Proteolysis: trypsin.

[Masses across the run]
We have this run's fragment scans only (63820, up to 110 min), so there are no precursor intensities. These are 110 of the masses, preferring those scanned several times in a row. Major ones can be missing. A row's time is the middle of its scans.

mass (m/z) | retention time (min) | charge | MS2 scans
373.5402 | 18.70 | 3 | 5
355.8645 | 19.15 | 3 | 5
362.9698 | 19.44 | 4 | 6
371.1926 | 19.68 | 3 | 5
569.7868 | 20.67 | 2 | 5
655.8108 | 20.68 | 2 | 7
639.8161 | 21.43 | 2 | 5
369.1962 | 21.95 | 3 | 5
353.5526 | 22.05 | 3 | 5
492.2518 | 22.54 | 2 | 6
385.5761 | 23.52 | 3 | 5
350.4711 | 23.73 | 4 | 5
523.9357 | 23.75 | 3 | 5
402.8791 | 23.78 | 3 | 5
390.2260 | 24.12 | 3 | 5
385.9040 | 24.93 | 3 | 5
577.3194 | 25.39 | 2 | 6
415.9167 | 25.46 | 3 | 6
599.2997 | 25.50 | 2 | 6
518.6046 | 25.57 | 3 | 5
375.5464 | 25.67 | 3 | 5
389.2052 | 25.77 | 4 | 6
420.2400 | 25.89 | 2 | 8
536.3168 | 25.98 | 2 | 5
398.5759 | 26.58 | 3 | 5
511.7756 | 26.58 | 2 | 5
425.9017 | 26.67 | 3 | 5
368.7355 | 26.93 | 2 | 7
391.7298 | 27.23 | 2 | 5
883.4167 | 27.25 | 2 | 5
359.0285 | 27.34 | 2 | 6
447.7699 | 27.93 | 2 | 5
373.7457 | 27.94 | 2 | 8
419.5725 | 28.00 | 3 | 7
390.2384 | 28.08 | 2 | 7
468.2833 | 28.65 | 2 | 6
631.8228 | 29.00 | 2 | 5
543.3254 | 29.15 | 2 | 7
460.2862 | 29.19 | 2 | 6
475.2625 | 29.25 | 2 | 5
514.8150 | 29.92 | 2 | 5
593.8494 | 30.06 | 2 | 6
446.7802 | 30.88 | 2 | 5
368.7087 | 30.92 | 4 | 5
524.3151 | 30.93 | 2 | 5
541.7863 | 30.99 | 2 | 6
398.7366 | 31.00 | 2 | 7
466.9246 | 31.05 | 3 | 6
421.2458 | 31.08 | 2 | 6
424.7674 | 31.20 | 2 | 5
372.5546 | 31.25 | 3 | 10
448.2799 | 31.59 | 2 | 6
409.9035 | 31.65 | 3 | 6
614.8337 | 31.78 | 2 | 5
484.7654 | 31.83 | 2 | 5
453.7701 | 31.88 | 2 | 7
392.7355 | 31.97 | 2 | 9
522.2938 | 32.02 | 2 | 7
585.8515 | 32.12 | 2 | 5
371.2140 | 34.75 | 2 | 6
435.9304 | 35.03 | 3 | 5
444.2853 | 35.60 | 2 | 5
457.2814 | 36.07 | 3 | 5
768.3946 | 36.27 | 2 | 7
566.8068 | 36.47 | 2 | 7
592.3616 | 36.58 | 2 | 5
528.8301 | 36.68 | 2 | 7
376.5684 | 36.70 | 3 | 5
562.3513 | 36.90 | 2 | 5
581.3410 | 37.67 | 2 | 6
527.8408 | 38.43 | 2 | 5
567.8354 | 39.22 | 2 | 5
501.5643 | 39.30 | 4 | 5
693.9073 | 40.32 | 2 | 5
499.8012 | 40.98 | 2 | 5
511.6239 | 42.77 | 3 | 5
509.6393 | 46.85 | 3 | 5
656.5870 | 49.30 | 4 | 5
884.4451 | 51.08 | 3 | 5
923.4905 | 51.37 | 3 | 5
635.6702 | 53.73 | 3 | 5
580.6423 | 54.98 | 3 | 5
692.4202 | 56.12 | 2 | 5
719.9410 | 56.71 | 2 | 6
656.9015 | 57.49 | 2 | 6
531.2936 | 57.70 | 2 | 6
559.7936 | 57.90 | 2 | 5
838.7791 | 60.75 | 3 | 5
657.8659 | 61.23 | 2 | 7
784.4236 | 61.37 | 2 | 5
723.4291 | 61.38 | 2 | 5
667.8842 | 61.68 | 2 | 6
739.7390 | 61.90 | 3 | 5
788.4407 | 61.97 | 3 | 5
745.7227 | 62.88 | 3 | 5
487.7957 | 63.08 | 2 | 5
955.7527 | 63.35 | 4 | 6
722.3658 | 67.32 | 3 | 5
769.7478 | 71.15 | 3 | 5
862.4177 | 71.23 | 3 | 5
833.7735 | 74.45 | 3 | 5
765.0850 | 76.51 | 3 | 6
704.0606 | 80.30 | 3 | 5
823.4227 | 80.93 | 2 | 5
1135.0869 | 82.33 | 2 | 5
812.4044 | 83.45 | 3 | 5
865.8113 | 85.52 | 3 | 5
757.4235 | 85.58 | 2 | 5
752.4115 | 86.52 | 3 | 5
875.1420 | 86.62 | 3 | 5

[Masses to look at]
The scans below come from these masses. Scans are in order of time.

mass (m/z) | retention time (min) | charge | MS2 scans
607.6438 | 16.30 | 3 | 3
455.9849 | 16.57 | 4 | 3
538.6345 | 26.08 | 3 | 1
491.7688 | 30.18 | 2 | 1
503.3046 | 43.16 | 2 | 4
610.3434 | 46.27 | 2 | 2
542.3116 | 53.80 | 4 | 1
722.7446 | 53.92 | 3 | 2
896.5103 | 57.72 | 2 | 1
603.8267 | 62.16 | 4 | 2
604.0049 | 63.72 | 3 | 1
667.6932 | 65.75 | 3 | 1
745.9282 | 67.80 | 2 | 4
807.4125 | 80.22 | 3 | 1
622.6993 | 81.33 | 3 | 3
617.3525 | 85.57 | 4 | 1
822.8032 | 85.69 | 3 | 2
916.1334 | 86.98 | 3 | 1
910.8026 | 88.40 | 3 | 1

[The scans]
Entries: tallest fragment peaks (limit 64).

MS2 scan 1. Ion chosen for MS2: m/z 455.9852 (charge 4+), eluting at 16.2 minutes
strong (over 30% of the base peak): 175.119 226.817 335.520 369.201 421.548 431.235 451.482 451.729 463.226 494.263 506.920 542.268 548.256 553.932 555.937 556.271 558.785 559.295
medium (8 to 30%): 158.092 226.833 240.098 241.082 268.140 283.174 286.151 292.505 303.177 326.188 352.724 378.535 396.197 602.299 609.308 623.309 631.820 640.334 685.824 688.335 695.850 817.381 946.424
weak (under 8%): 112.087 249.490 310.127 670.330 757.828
Suggested sequence: [TMTpro]-ERREEEEQQQR (confidence 0.99)
Peak assignments: y1 at 175.119, y2 at 303.177, y3 at 431.235, y4 at 559.295, y5 at 688.335, y6 at 817.381, y7 at 946.424, y10^3+ at 463.226, b3^3+ at 249.490, b4^3+ at 292.505, b5^3+ at 335.520, b6^3+ at 378.535, b7^2+ at 631.820, b7^3+ at 421.548, b8^2+ at 695.850, b9^3+ at 506.920, y1-NH3 at 158.092, y2-NH3 at 286.151, y4-NH3 at 542.268, y5-H2O at 670.330, y10-NH3^2+ at 685.824, b5-NH3^2+ at 494.263, b6-NH3^2+ at 558.785, b7-NH3^2+ at 623.309, p-H2O^4+ at 451.482, p-NH3^4+ at 451.729, imm(R-NH3) at 112.087

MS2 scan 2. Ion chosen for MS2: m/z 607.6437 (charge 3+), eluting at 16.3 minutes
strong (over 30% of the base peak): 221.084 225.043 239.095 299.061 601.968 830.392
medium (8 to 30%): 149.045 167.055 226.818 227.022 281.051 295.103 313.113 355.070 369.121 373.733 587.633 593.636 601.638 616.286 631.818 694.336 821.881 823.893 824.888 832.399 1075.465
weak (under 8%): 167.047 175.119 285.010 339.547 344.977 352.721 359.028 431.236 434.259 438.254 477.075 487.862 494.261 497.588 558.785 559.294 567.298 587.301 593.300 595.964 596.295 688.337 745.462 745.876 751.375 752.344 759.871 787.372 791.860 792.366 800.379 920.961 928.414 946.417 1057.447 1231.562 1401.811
Same neutral mass as scan 1, at another charge and at about the same time. The peaks in common include that scan's b7^2+, y1, y3, y4, y5 and y7.
Suggested sequence: [TMTpro]-ERREEEEQQQR (confidence 0.99)
Peak assignments: y1 at 175.119, y3 at 431.236, y4 at 559.294, y5 at 688.337, y7 at 946.417, y8 at 1075.465, y9 at 1231.562, y9^2+ at 616.286, y10^2+ at 694.336, b1 at 434.259, b3^2+ at 373.733, b4^2+ at 438.254, b6^2+ at 567.298, b7^2+ at 631.818, b9^2+ at 759.871, y7-H2O at 928.414, y8-H2O at 1057.447, b5-NH3^2+ at 494.261, b6-NH3^2+ at 558.785, p-H2O^3+ at 601.638, p-NH3^3+ at 601.968

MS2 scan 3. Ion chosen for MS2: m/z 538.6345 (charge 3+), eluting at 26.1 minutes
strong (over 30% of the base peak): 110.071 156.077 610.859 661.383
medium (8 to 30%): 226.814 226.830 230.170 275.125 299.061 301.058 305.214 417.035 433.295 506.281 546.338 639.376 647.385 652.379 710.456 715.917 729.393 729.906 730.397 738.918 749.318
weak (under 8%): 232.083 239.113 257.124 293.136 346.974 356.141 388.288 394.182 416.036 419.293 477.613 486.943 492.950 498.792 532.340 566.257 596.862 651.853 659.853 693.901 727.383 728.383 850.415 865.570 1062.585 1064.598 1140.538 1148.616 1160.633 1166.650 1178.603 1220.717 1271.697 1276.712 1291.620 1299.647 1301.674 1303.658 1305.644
Suggested sequence: [TMTpro]-QK[TMTpro]PEETHH (confidence 0.98)
Peak assignments: y1 at 156.077, y2 at 293.136, y3 at 394.182, y6 at 749.318, b2 at 865.570, b2^2+ at 433.295, b4^2+ at 546.338, b5 at 1220.717, b5^2+ at 610.859, b6^2+ at 661.383, b7^2+ at 729.906, y2-H2O at 275.125, b6-H2O^2+ at 652.379, int TH at 239.113, imm(H) at 110.071, whole tag at 305.214

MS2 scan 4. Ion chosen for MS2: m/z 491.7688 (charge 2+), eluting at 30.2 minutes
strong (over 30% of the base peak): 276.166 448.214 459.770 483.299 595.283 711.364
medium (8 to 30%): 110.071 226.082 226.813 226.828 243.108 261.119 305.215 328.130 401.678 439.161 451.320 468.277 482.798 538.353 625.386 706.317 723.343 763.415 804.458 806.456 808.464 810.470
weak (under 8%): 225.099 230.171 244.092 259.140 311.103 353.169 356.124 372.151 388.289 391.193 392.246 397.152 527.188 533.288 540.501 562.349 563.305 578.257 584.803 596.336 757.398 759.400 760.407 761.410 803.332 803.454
Suggested sequence: no reliable match

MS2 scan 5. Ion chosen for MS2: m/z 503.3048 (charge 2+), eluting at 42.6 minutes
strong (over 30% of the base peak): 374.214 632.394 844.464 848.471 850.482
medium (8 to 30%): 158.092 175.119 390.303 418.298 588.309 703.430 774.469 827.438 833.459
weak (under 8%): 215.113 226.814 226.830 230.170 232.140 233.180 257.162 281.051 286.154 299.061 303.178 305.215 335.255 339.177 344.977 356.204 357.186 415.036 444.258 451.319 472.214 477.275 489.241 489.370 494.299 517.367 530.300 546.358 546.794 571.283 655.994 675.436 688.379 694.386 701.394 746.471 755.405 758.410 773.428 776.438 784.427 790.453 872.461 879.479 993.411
Suggested sequence: [TMTpro]-IVDAAGR (confidence 0.99)
Peak assignments: y1 at 175.119, y2 at 232.140, y3 at 303.178, y4 at 374.214, y5 at 489.241, y6 at 588.309, b1 at 418.298, b2 at 517.367, b3 at 632.394, b4 at 703.430, b5 at 774.469, y1-NH3 at 158.092, y2-NH3 at 215.113, y3-NH3 at 286.154, y4-H2O at 356.204, y4-NH3 at 357.186, y5-NH3 at 472.214, y6-NH3 at 571.283, a1 at 390.303, a2 at 489.370, a4 at 675.436, a5 at 746.471, p-H2O^2+ at 494.299, whole tag at 305.215

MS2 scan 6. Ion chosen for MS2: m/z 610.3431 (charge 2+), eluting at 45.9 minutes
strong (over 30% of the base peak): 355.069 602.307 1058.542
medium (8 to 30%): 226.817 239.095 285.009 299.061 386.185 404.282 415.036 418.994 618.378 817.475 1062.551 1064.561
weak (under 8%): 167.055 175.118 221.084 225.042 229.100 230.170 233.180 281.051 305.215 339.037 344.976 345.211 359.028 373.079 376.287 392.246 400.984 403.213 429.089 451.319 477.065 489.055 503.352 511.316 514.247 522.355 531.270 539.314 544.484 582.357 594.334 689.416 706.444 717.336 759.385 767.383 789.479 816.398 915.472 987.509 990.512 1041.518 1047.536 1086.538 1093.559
Suggested sequence: [TMTpro]-VVDAQPMR (confidence 0.99)
Peak assignments: y1 at 175.118, y3 at 403.213, y4 at 531.270, y5 at 602.307, y6 at 717.336, y7 at 816.398, b1 at 404.282, b2 at 503.352, b3 at 618.378, b4 at 689.416, b5 at 817.475, y3-NH3 at 386.185, y4-NH3 at 514.247, a1 at 376.287, a5 at 789.479, whole tag at 305.215

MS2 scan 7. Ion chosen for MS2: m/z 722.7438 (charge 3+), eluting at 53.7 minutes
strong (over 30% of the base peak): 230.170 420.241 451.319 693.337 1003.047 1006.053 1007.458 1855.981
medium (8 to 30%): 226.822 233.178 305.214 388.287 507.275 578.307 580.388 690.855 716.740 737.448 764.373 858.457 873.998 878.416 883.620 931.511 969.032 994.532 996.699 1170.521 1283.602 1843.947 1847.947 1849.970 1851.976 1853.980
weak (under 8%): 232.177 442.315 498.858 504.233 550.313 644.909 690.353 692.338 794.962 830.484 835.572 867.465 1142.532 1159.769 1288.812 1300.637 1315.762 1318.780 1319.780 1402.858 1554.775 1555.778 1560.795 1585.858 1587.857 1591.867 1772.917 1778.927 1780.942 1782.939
Suggested sequence: [TMTpro]-DSADANEYLK[TMTpro]K[TMTpro] (confidence 0.99)
Peak assignments: y1 at 451.319, y2 at 883.620, y2^2+ at 442.315, y3 at 996.699, y3^2+ at 498.858, y4 at 1159.769, y4^2+ at 580.388, y5 at 1288.812, y5^2+ at 644.909, y6 at 1402.858, y7^2+ at 737.448, y8^2+ at 794.962, y9^2+ at 830.484, y10^2+ at 873.998, b1 at 420.241, b2 at 507.275, b3 at 578.307, b4 at 693.337, b5 at 764.373, b6 at 878.416, b7 at 1007.458, b8 at 1170.521, b9 at 1283.602, b10^2+ at 858.457, a3 at 550.313, a8 at 1142.532, p-H2O^3+ at 716.740, whole tag at 305.214

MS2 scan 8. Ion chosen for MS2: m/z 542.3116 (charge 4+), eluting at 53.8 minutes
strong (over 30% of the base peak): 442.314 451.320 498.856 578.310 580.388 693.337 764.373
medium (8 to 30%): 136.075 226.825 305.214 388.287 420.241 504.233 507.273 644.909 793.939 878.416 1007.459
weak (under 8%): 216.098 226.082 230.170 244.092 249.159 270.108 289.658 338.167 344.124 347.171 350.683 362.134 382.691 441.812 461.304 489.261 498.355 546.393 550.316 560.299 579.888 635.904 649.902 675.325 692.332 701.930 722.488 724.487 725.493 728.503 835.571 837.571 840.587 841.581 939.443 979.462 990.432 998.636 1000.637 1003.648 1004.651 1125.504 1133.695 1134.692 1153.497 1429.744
Same neutral mass as scan 7, in a different charge state and at about the same time. Shared peaks include that scan's b5, b6, b7, y1, y2^2+, y3^2+, y4^2+ and y5^2+.
Suggested sequence: [TMTpro]-DSADANEYLK[TMTpro]K[TMTpro] (confidence 0.99)
Peak assignments: y1 at 451.320, y2^2+ at 442.314, y3^2+ at 498.856, y4^2+ at 580.388, y5^2+ at 644.909, y6^2+ at 701.930, b1 at 420.241, b2 at 507.273, b3 at 578.310, b4 at 693.337, b5 at 764.373, b6 at 878.416, b7 at 1007.459, y5-H2O^2+ at 635.904, b2-H2O at 489.261, b3-H2O at 560.299, b4-H2O at 675.325, b7-NH3 at 990.432, b8-NH3 at 1153.497, a3 at 550.316, a7 at 979.462, int NE-CO at 216.098, int NE-H2O at 226.082, int NE at 244.092, int LK[TMTpro] at 546.393, imm(Y) at 136.075, whole tag at 305.214

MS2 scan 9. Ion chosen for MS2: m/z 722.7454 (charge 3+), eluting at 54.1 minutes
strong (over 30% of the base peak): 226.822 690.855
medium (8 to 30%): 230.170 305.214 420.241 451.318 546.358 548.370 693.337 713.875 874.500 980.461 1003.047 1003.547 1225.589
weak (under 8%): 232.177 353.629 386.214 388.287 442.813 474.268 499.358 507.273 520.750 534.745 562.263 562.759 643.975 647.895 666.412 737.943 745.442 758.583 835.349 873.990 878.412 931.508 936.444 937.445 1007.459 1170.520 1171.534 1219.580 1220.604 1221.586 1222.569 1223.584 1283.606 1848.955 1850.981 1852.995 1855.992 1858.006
The same neutral mass as scan 8, at another charge and at about the same time. Recurring here: that scan's b1, b2, b4, b6, b7 and y1.
Suggested sequence: [TMTpro]-DSADANEYLK[TMTpro]K[TMTpro] (confidence 0.90)
Peak assignments: y1 at 451.318, y10^2+ at 873.990, b1 at 420.241, b2 at 507.273, b4 at 693.337, b6 at 878.412, b7 at 1007.459, b8 at 1170.520, b9 at 1283.606, whole tag at 305.214

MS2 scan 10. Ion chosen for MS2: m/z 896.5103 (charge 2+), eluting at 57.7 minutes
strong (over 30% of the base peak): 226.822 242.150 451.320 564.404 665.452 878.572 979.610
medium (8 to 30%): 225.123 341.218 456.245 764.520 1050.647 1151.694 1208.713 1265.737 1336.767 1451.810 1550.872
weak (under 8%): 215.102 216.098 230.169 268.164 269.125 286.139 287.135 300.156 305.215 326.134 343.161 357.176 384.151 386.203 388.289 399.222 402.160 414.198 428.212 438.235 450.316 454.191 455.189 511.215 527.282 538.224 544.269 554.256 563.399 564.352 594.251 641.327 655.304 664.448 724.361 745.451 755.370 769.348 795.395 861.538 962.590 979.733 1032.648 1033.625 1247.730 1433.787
Suggested sequence: LQVDAGGTATNVTLK[TMTpro] (confidence 0.99)
Peak assignments: y1 at 451.320, y2 at 564.404, y3 at 665.452, y4 at 764.520, y6 at 979.610, y7 at 1050.647, y8 at 1151.694, y9 at 1208.713, y10 at 1265.737, y11 at 1336.767, y12 at 1451.810, y13 at 1550.872, b2 at 242.150, b3 at 341.218, b4 at 456.245, b5 at 527.282, b7 at 641.327, y5-NH3 at 861.538, y6-NH3 at 962.590, y7-NH3 at 1033.625, y10-H2O at 1247.730, y12-H2O at 1433.787, b2-NH3 at 225.123, b4-H2O at 438.235, b8-H2O at 724.361, b9-H2O at 795.395, int VD at 215.102, int TN at 216.098, int ATN-H2O at 269.125, int VDA at 286.139, int ATN at 287.135, int QVD at 343.161, int ATNV at 386.203, int QVDA at 414.198, whole tag at 305.215

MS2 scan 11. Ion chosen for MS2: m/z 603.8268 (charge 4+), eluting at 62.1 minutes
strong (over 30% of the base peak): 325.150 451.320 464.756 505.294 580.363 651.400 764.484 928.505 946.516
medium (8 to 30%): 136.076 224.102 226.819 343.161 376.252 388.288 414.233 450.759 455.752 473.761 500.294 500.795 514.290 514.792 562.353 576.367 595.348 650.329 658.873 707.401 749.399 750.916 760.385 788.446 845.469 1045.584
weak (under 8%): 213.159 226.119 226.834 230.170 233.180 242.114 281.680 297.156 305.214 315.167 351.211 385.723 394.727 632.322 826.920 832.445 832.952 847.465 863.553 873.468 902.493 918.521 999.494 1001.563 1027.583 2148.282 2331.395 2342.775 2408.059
Suggested sequence: [TMTpro]-EESVYSPQGSVLLRPQYR (confidence 0.90)
Peak assignments: y11^2+ at 658.873, y12^2+ at 707.401, y13^2+ at 750.916, y14^2+ at 832.445, b3 at 650.329, b4 at 749.399, b6 at 999.494, y15-NH3^2+ at 873.468, b3-H2O at 632.322, imm(Y) at 136.076, whole tag at 305.214, y14^2+ 13C at 832.952

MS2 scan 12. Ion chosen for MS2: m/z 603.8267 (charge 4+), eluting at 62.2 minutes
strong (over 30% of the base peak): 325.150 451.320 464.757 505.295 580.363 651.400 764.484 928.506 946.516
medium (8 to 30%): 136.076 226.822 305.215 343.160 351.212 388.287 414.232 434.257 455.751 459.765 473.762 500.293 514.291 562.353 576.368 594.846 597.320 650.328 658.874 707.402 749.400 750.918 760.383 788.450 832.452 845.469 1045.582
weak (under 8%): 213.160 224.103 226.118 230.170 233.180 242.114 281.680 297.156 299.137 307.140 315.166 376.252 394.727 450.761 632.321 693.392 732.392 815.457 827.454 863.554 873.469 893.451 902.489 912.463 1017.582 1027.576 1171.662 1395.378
Same precursor as scan 11 and at about the same time. Shared peaks include that scan's b3, b4, y11^2+, y12^2+, y13^2+ and y14^2+.
Suggested sequence: [TMTpro]-EESVYSPQGSVLLRPQYR (confidence 0.90)
Peak assignments: y10^2+ at 594.846, y11^2+ at 658.874, y12^2+ at 707.402, y13^2+ at 750.918, y14^2+ at 832.452, b1 at 434.257, b3 at 650.328, b4 at 749.400, b5 at 912.463, y6-NH3 at 815.457, y10-NH3 at 1171.662, y15-NH3^2+ at 873.469, b3-H2O at 632.321, imm(Y) at 136.076, whole tag at 305.215

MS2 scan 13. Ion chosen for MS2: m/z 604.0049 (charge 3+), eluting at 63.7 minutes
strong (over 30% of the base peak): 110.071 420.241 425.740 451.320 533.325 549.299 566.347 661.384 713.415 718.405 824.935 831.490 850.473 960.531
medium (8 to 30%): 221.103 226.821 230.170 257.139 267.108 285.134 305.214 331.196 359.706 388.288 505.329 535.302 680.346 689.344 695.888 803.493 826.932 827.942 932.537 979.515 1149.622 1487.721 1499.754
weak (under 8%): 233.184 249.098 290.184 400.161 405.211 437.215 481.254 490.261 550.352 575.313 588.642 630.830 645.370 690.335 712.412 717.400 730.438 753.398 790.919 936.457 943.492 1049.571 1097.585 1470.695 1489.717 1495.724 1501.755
Suggested sequence: [TMTpro]-DIQGLEHFDK[TMTpro] (confidence 0.99)
Peak assignments: y1 at 451.320, y2 at 566.347, y3 at 713.415, y4 at 850.473, y4^2+ at 425.740, y5 at 979.515, y5^2+ at 490.261, y7 at 1149.622, y7^2+ at 575.313, y9^2+ at 695.888, b1 at 420.241, b2 at 533.325, b3 at 661.384, b4 at 718.405, b5 at 831.490, b6 at 960.531, b7 at 1097.585, b7^2+ at 549.299, b9^2+ at 680.346, y5-H2O^2+ at 481.254, y8-NH3^2+ at 630.830, a2 at 505.329, a5 at 803.493, a6 at 932.537, int EH-H2O at 249.098, int HF-CO at 257.139, int EH at 267.108, int HF at 285.134, int HFD at 400.161, int GLEH at 437.215, imm(H) at 110.071, whole tag at 305.214

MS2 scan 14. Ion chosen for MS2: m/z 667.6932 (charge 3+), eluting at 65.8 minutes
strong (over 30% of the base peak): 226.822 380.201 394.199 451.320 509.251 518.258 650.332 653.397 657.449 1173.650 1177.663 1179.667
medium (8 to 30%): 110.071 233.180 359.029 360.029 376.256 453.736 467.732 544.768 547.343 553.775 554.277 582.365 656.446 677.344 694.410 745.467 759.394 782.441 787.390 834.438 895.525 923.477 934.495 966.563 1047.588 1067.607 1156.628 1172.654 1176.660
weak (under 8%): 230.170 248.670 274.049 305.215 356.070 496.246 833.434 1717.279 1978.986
Suggested sequence: [TMTpro]-TEDHFTALEAMK[TMTpro] (confidence 0.99)
Peak assignments: y1 at 451.320, y2 at 582.365, y3 at 653.397, y4 at 782.441, y5 at 895.525, y6 at 966.563, y7 at 1067.607, b3 at 650.332, b4 at 787.390, b4^2+ at 394.199, b5^2+ at 467.732, b6^2+ at 518.258, b7^2+ at 553.775, b6-H2O^2+ at 509.251, b7-H2O^2+ at 544.768, a4 at 759.394, imm(H) at 110.071, whole tag at 305.215, b7^2+ 13C at 554.277

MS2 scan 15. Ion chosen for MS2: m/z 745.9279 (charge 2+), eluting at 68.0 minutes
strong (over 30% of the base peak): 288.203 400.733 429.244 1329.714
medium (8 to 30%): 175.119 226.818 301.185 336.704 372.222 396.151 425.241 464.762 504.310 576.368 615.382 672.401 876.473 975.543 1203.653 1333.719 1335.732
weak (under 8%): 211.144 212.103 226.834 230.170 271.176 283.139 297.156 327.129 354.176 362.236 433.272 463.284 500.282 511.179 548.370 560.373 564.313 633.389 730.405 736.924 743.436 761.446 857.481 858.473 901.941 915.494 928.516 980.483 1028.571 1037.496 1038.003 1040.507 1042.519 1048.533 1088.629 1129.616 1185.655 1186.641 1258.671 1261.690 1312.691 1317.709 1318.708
Suggested sequence: [TMTpro]-GTLGQDVIDIR (confidence 0.99)
Peak assignments: y1 at 175.119, y2 at 288.203, y5 at 615.382, y6 at 730.405, y7 at 858.473, y8 at 915.494, y9 at 1028.571, y10 at 1129.616, b1 at 362.236, b2 at 463.284, b3 at 576.368, b4 at 633.389, b5 at 761.446, b6 at 876.473, b7 at 975.543, b8 at 1088.629, b9 at 1203.653, y2-NH3 at 271.176, b5-H2O at 743.436, a3 at 548.370, p-H2O^2+ at 736.924

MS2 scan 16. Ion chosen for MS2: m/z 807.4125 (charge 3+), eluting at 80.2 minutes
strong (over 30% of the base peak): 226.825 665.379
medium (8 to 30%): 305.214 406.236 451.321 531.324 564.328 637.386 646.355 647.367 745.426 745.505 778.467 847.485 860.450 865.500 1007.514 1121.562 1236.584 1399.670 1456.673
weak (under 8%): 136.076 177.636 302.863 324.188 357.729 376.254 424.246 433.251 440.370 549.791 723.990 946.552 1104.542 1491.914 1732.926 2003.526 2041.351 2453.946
Suggested sequence: [TMTpro]-ATSTISVGYDNFDVDALTAR (confidence 0.99)
Peak assignments: y5 at 531.324, y6 at 646.355, y7 at 745.426, y8 at 860.450, y9 at 1007.514, y10 at 1121.562, y11 at 1236.584, y12 at 1399.670, y13 at 1456.673, b1 at 376.254, b3 at 564.328, b4 at 665.379, b5 at 778.467, b6 at 865.500, y10-NH3 at 1104.542, b4-H2O at 647.367, b6-H2O at 847.485, b7-H2O at 946.552, a4 at 637.386, imm(Y) at 136.076, whole tag at 305.214

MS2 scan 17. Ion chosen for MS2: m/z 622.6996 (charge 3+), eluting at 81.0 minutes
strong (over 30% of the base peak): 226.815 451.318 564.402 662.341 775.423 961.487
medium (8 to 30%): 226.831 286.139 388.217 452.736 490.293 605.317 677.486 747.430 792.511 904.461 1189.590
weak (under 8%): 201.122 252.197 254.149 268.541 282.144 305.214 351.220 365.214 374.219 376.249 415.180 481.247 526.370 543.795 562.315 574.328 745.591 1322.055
Suggested sequence: [TMTpro]-ANN[Deamidated]GIEGIDLLK[TMTpro] (confidence 0.98)
Peak assignments: y1 at 451.318, y2 at 564.402, y3 at 677.486, y4 at 792.511, b1 at 376.249, b2 at 490.293, b3 at 605.317, b4 at 662.341, b5 at 775.423, b6 at 904.461, b7 at 961.487, b9 at 1189.590, a5 at 747.430, int N[Deamidated]GI at 286.139, int N[Deamidated]GIE at 415.180, whole tag at 305.214

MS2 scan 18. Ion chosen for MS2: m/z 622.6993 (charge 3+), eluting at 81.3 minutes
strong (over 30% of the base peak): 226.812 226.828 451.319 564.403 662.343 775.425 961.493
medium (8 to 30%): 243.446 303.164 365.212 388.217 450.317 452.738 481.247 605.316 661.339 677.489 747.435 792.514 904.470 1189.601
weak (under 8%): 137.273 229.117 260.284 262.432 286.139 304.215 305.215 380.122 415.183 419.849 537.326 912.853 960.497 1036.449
Same precursor as scan 17 and at about the same time. The peaks in common include scan 17's b5, b6, b7, b9, y1, y2, y3 and y4.
Suggested sequence: [TMTpro]-ANN[Deamidated]GIEGIDLLK[TMTpro] (confidence 0.85); alternatively [TMTpro]-AN[Deamidated]NGIEGIDLLK[TMTpro] (confidence 0.10)
The fragments leave the site open.
Peak assignments, assuming the first: y1 at 451.319, y2 at 564.403, y3 at 677.489, y4 at 792.514, b3 at 605.316, b4 at 662.343, b5 at 775.425, b6 at 904.470, b7 at 961.493, b9 at 1189.601, y7-H2O^2+ at 537.326, a5 at 747.435, int ID at 229.117, int N[Deamidated]GI at 286.139, int N[Deamidated]GIE at 415.183, whole tag at 305.215

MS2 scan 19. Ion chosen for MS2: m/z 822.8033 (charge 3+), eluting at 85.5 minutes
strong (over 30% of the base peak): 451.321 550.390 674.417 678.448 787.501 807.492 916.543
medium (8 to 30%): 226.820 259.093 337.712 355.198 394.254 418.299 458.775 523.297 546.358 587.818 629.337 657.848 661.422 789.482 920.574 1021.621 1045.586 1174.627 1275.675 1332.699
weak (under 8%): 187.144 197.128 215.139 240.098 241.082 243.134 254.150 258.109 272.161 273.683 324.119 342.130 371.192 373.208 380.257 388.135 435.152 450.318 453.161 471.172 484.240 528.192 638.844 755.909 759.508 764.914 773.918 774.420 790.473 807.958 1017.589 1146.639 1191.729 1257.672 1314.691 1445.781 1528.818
Suggested sequence: [TMTpro]-LQQIEEETGLTIEQVK[TMTpro] (confidence 0.99)
Peak assignments: y1 at 451.321, y2 at 550.390, y3 at 678.448, y4 at 807.492, y5 at 920.574, y6 at 1021.621, y8 at 1191.729, b1 at 418.299, b2 at 546.358, b3 at 674.417, b4 at 787.501, b5 at 916.543, b6 at 1045.586, b7 at 1174.627, b8 at 1275.675, b9 at 1332.699, b10 at 1445.781, y3-NH3 at 661.422, y4-H2O at 789.482, b8-H2O at 1257.672, b9-H2O at 1314.691, b11-H2O at 1528.818, a4 at 759.508, a6 at 1017.589, a7 at 1146.639, int LT-CO at 187.144, int LT-H2O at 197.128, int LT at 215.139, int EQ-H2O at 240.098, int EE-H2O at 241.082, int IE at 243.134, int TGL-H2O at 254.150, int EQ at 258.109, int EE at 259.093, int TGL at 272.161, int QIE at 371.192, int TGLT at 373.208, int EEE at 388.135

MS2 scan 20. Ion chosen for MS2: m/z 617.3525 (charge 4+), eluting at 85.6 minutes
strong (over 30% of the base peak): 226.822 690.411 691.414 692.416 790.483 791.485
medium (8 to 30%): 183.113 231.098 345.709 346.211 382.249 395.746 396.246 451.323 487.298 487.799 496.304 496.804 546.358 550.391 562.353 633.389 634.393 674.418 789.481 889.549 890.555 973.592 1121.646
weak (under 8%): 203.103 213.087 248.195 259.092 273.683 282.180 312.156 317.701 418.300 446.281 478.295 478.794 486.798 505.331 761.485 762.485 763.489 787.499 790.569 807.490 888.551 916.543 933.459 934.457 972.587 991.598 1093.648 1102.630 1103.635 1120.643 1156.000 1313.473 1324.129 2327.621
Same neutral mass as scan 19, at another charge and at about the same time. The peaks in common include scan 19's b1, b2, b3, b4, b5, y1, y2 and y4.
Suggested sequence: [TMTpro]-LQQIEEETGLTIEQVK[TMTpro] (confidence 0.90)
Peak assignments: y1 at 451.323, y2 at 550.391, y4 at 807.490, b1 at 418.300, b2 at 546.358, b3 at 674.418, b4 at 787.499, b5 at 916.543, y4-H2O at 789.481, a5 at 888.551

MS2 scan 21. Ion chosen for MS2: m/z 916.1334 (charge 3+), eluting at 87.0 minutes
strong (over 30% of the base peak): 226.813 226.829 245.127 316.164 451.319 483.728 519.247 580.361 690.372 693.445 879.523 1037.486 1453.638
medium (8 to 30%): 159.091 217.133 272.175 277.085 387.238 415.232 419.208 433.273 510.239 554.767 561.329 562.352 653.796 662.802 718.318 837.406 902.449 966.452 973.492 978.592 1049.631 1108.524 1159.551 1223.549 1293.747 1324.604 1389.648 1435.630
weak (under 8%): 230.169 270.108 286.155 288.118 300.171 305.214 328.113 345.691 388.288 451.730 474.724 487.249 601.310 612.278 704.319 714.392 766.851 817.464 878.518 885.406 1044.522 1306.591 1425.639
Suggested sequence: [TMTpro]-QQEM[Oxidation]EAADTEPFAVWLEK[TMTpro] (confidence 0.99)
Peak assignments: y1 at 451.319, y2 at 580.361, y3 at 693.445, y4 at 879.523, y5 at 978.592, y6 at 1049.631, y8 at 1293.747, b1 at 433.273, b2 at 561.329, b3 at 690.372, b4 at 837.406, b5 at 966.452, b6 at 1037.486, b7 at 1108.524, b8 at 1223.549, b9 at 1324.604, b10 at 1453.638, y2-H2O at 562.352, b5-CH4SO at 902.449, b6-CH4SO at 973.492, b7-CH4SO at 1044.522, b8-CH4SO at 1159.551, b9-H2O at 1306.591, b10-CH4SO at 1389.648, b10-H2O at 1435.630, a10 at 1425.639, int PF-CO at 217.133, int PF at 245.127, int ADT-H2O at 270.108, int WL-CO at 272.175, int EM[Oxidation] at 277.085, int VW at 286.155, int ADT at 288.118, int WL at 300.171, int PFA at 316.164, int PFAV at 415.232, int PFAVW at 601.310, int PFAVWL at 714.392, imm(W) at 159.091, whole tag at 305.214

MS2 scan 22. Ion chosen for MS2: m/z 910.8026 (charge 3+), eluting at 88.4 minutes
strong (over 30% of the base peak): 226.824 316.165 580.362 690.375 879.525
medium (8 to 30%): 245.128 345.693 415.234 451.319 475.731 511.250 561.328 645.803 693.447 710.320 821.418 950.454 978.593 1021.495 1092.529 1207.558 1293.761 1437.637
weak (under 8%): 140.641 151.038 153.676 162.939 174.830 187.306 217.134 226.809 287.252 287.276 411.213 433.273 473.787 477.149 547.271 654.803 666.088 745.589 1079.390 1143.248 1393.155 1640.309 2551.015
Relative to scan 21, this peptide measures about 15.99 Da lighter. Shared peaks include scan 21's b2, b3, y1, y2, y3, y4, y5 and y8. Moved by the same mass: scan 21's b4 to 821.418, b5 to 950.454, b6 to 1021.495, b7 to 1092.529, b8 to 1207.558.
Suggested sequence: [TMTpro]-QQEMEAADTEPFAVWLEK[TMTpro] (confidence 0.99)
Peak assignments: y1 at 451.319, y2 at 580.362, y3 at 693.447, y4 at 879.525, y5 at 978.593, y8 at 1293.761, b1 at 433.273, b2 at 561.328, b3 at 690.375, b4 at 821.418, b5 at 950.454, b6 at 1021.495, b7 at 1092.529, b8 at 1207.558, b10 at 1437.637, int PF-CO at 217.134, int PF at 245.128, int PFA at 316.165, int PFAV at 415.234

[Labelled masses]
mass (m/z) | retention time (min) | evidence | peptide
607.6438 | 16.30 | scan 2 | [TMTpro]-ERREEEEQQQR
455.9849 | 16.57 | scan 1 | [TMTpro]-ERREEEEQQQR
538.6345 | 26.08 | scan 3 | [TMTpro]-QK[TMTpro]PEETHH
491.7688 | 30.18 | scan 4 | unlabelled
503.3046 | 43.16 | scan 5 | [TMTpro]-IVDAAGR
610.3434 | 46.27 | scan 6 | [TMTpro]-VVDAQPMR
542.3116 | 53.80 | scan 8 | [TMTpro]-DSADANEYLK[TMTpro]K[TMTpro]
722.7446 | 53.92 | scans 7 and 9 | [TMTpro]-DSADANEYLK[TMTpro]K[TMTpro]
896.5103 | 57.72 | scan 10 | LQVDAGGTATNVTLK[TMTpro]
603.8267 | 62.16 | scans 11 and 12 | [TMTpro]-EESVYSPQGSVLLRPQYR
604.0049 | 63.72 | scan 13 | [TMTpro]-DIQGLEHFDK[TMTpro]
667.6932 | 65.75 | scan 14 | [TMTpro]-TEDHFTALEAMK[TMTpro]
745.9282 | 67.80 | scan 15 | [TMTpro]-GTLGQDVIDIR
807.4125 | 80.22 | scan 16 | [TMTpro]-ATSTISVGYDNFDVDALTAR
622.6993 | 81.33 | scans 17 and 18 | [TMTpro]-ANN[Deamidated]GIEGIDLLK[TMTpro]
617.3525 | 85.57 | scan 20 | [TMTpro]-LQQIEEETGLTIEQVK[TMTpro]
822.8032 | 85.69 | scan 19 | [TMTpro]-LQQIEEETGLTIEQVK[TMTpro]
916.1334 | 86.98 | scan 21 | [TMTpro]-QQEM[Oxidation]EAADTEPFAVWLEK[TMTpro]
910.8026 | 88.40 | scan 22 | [TMTpro]-QQEMEAADTEPFAVWLEK[TMTpro]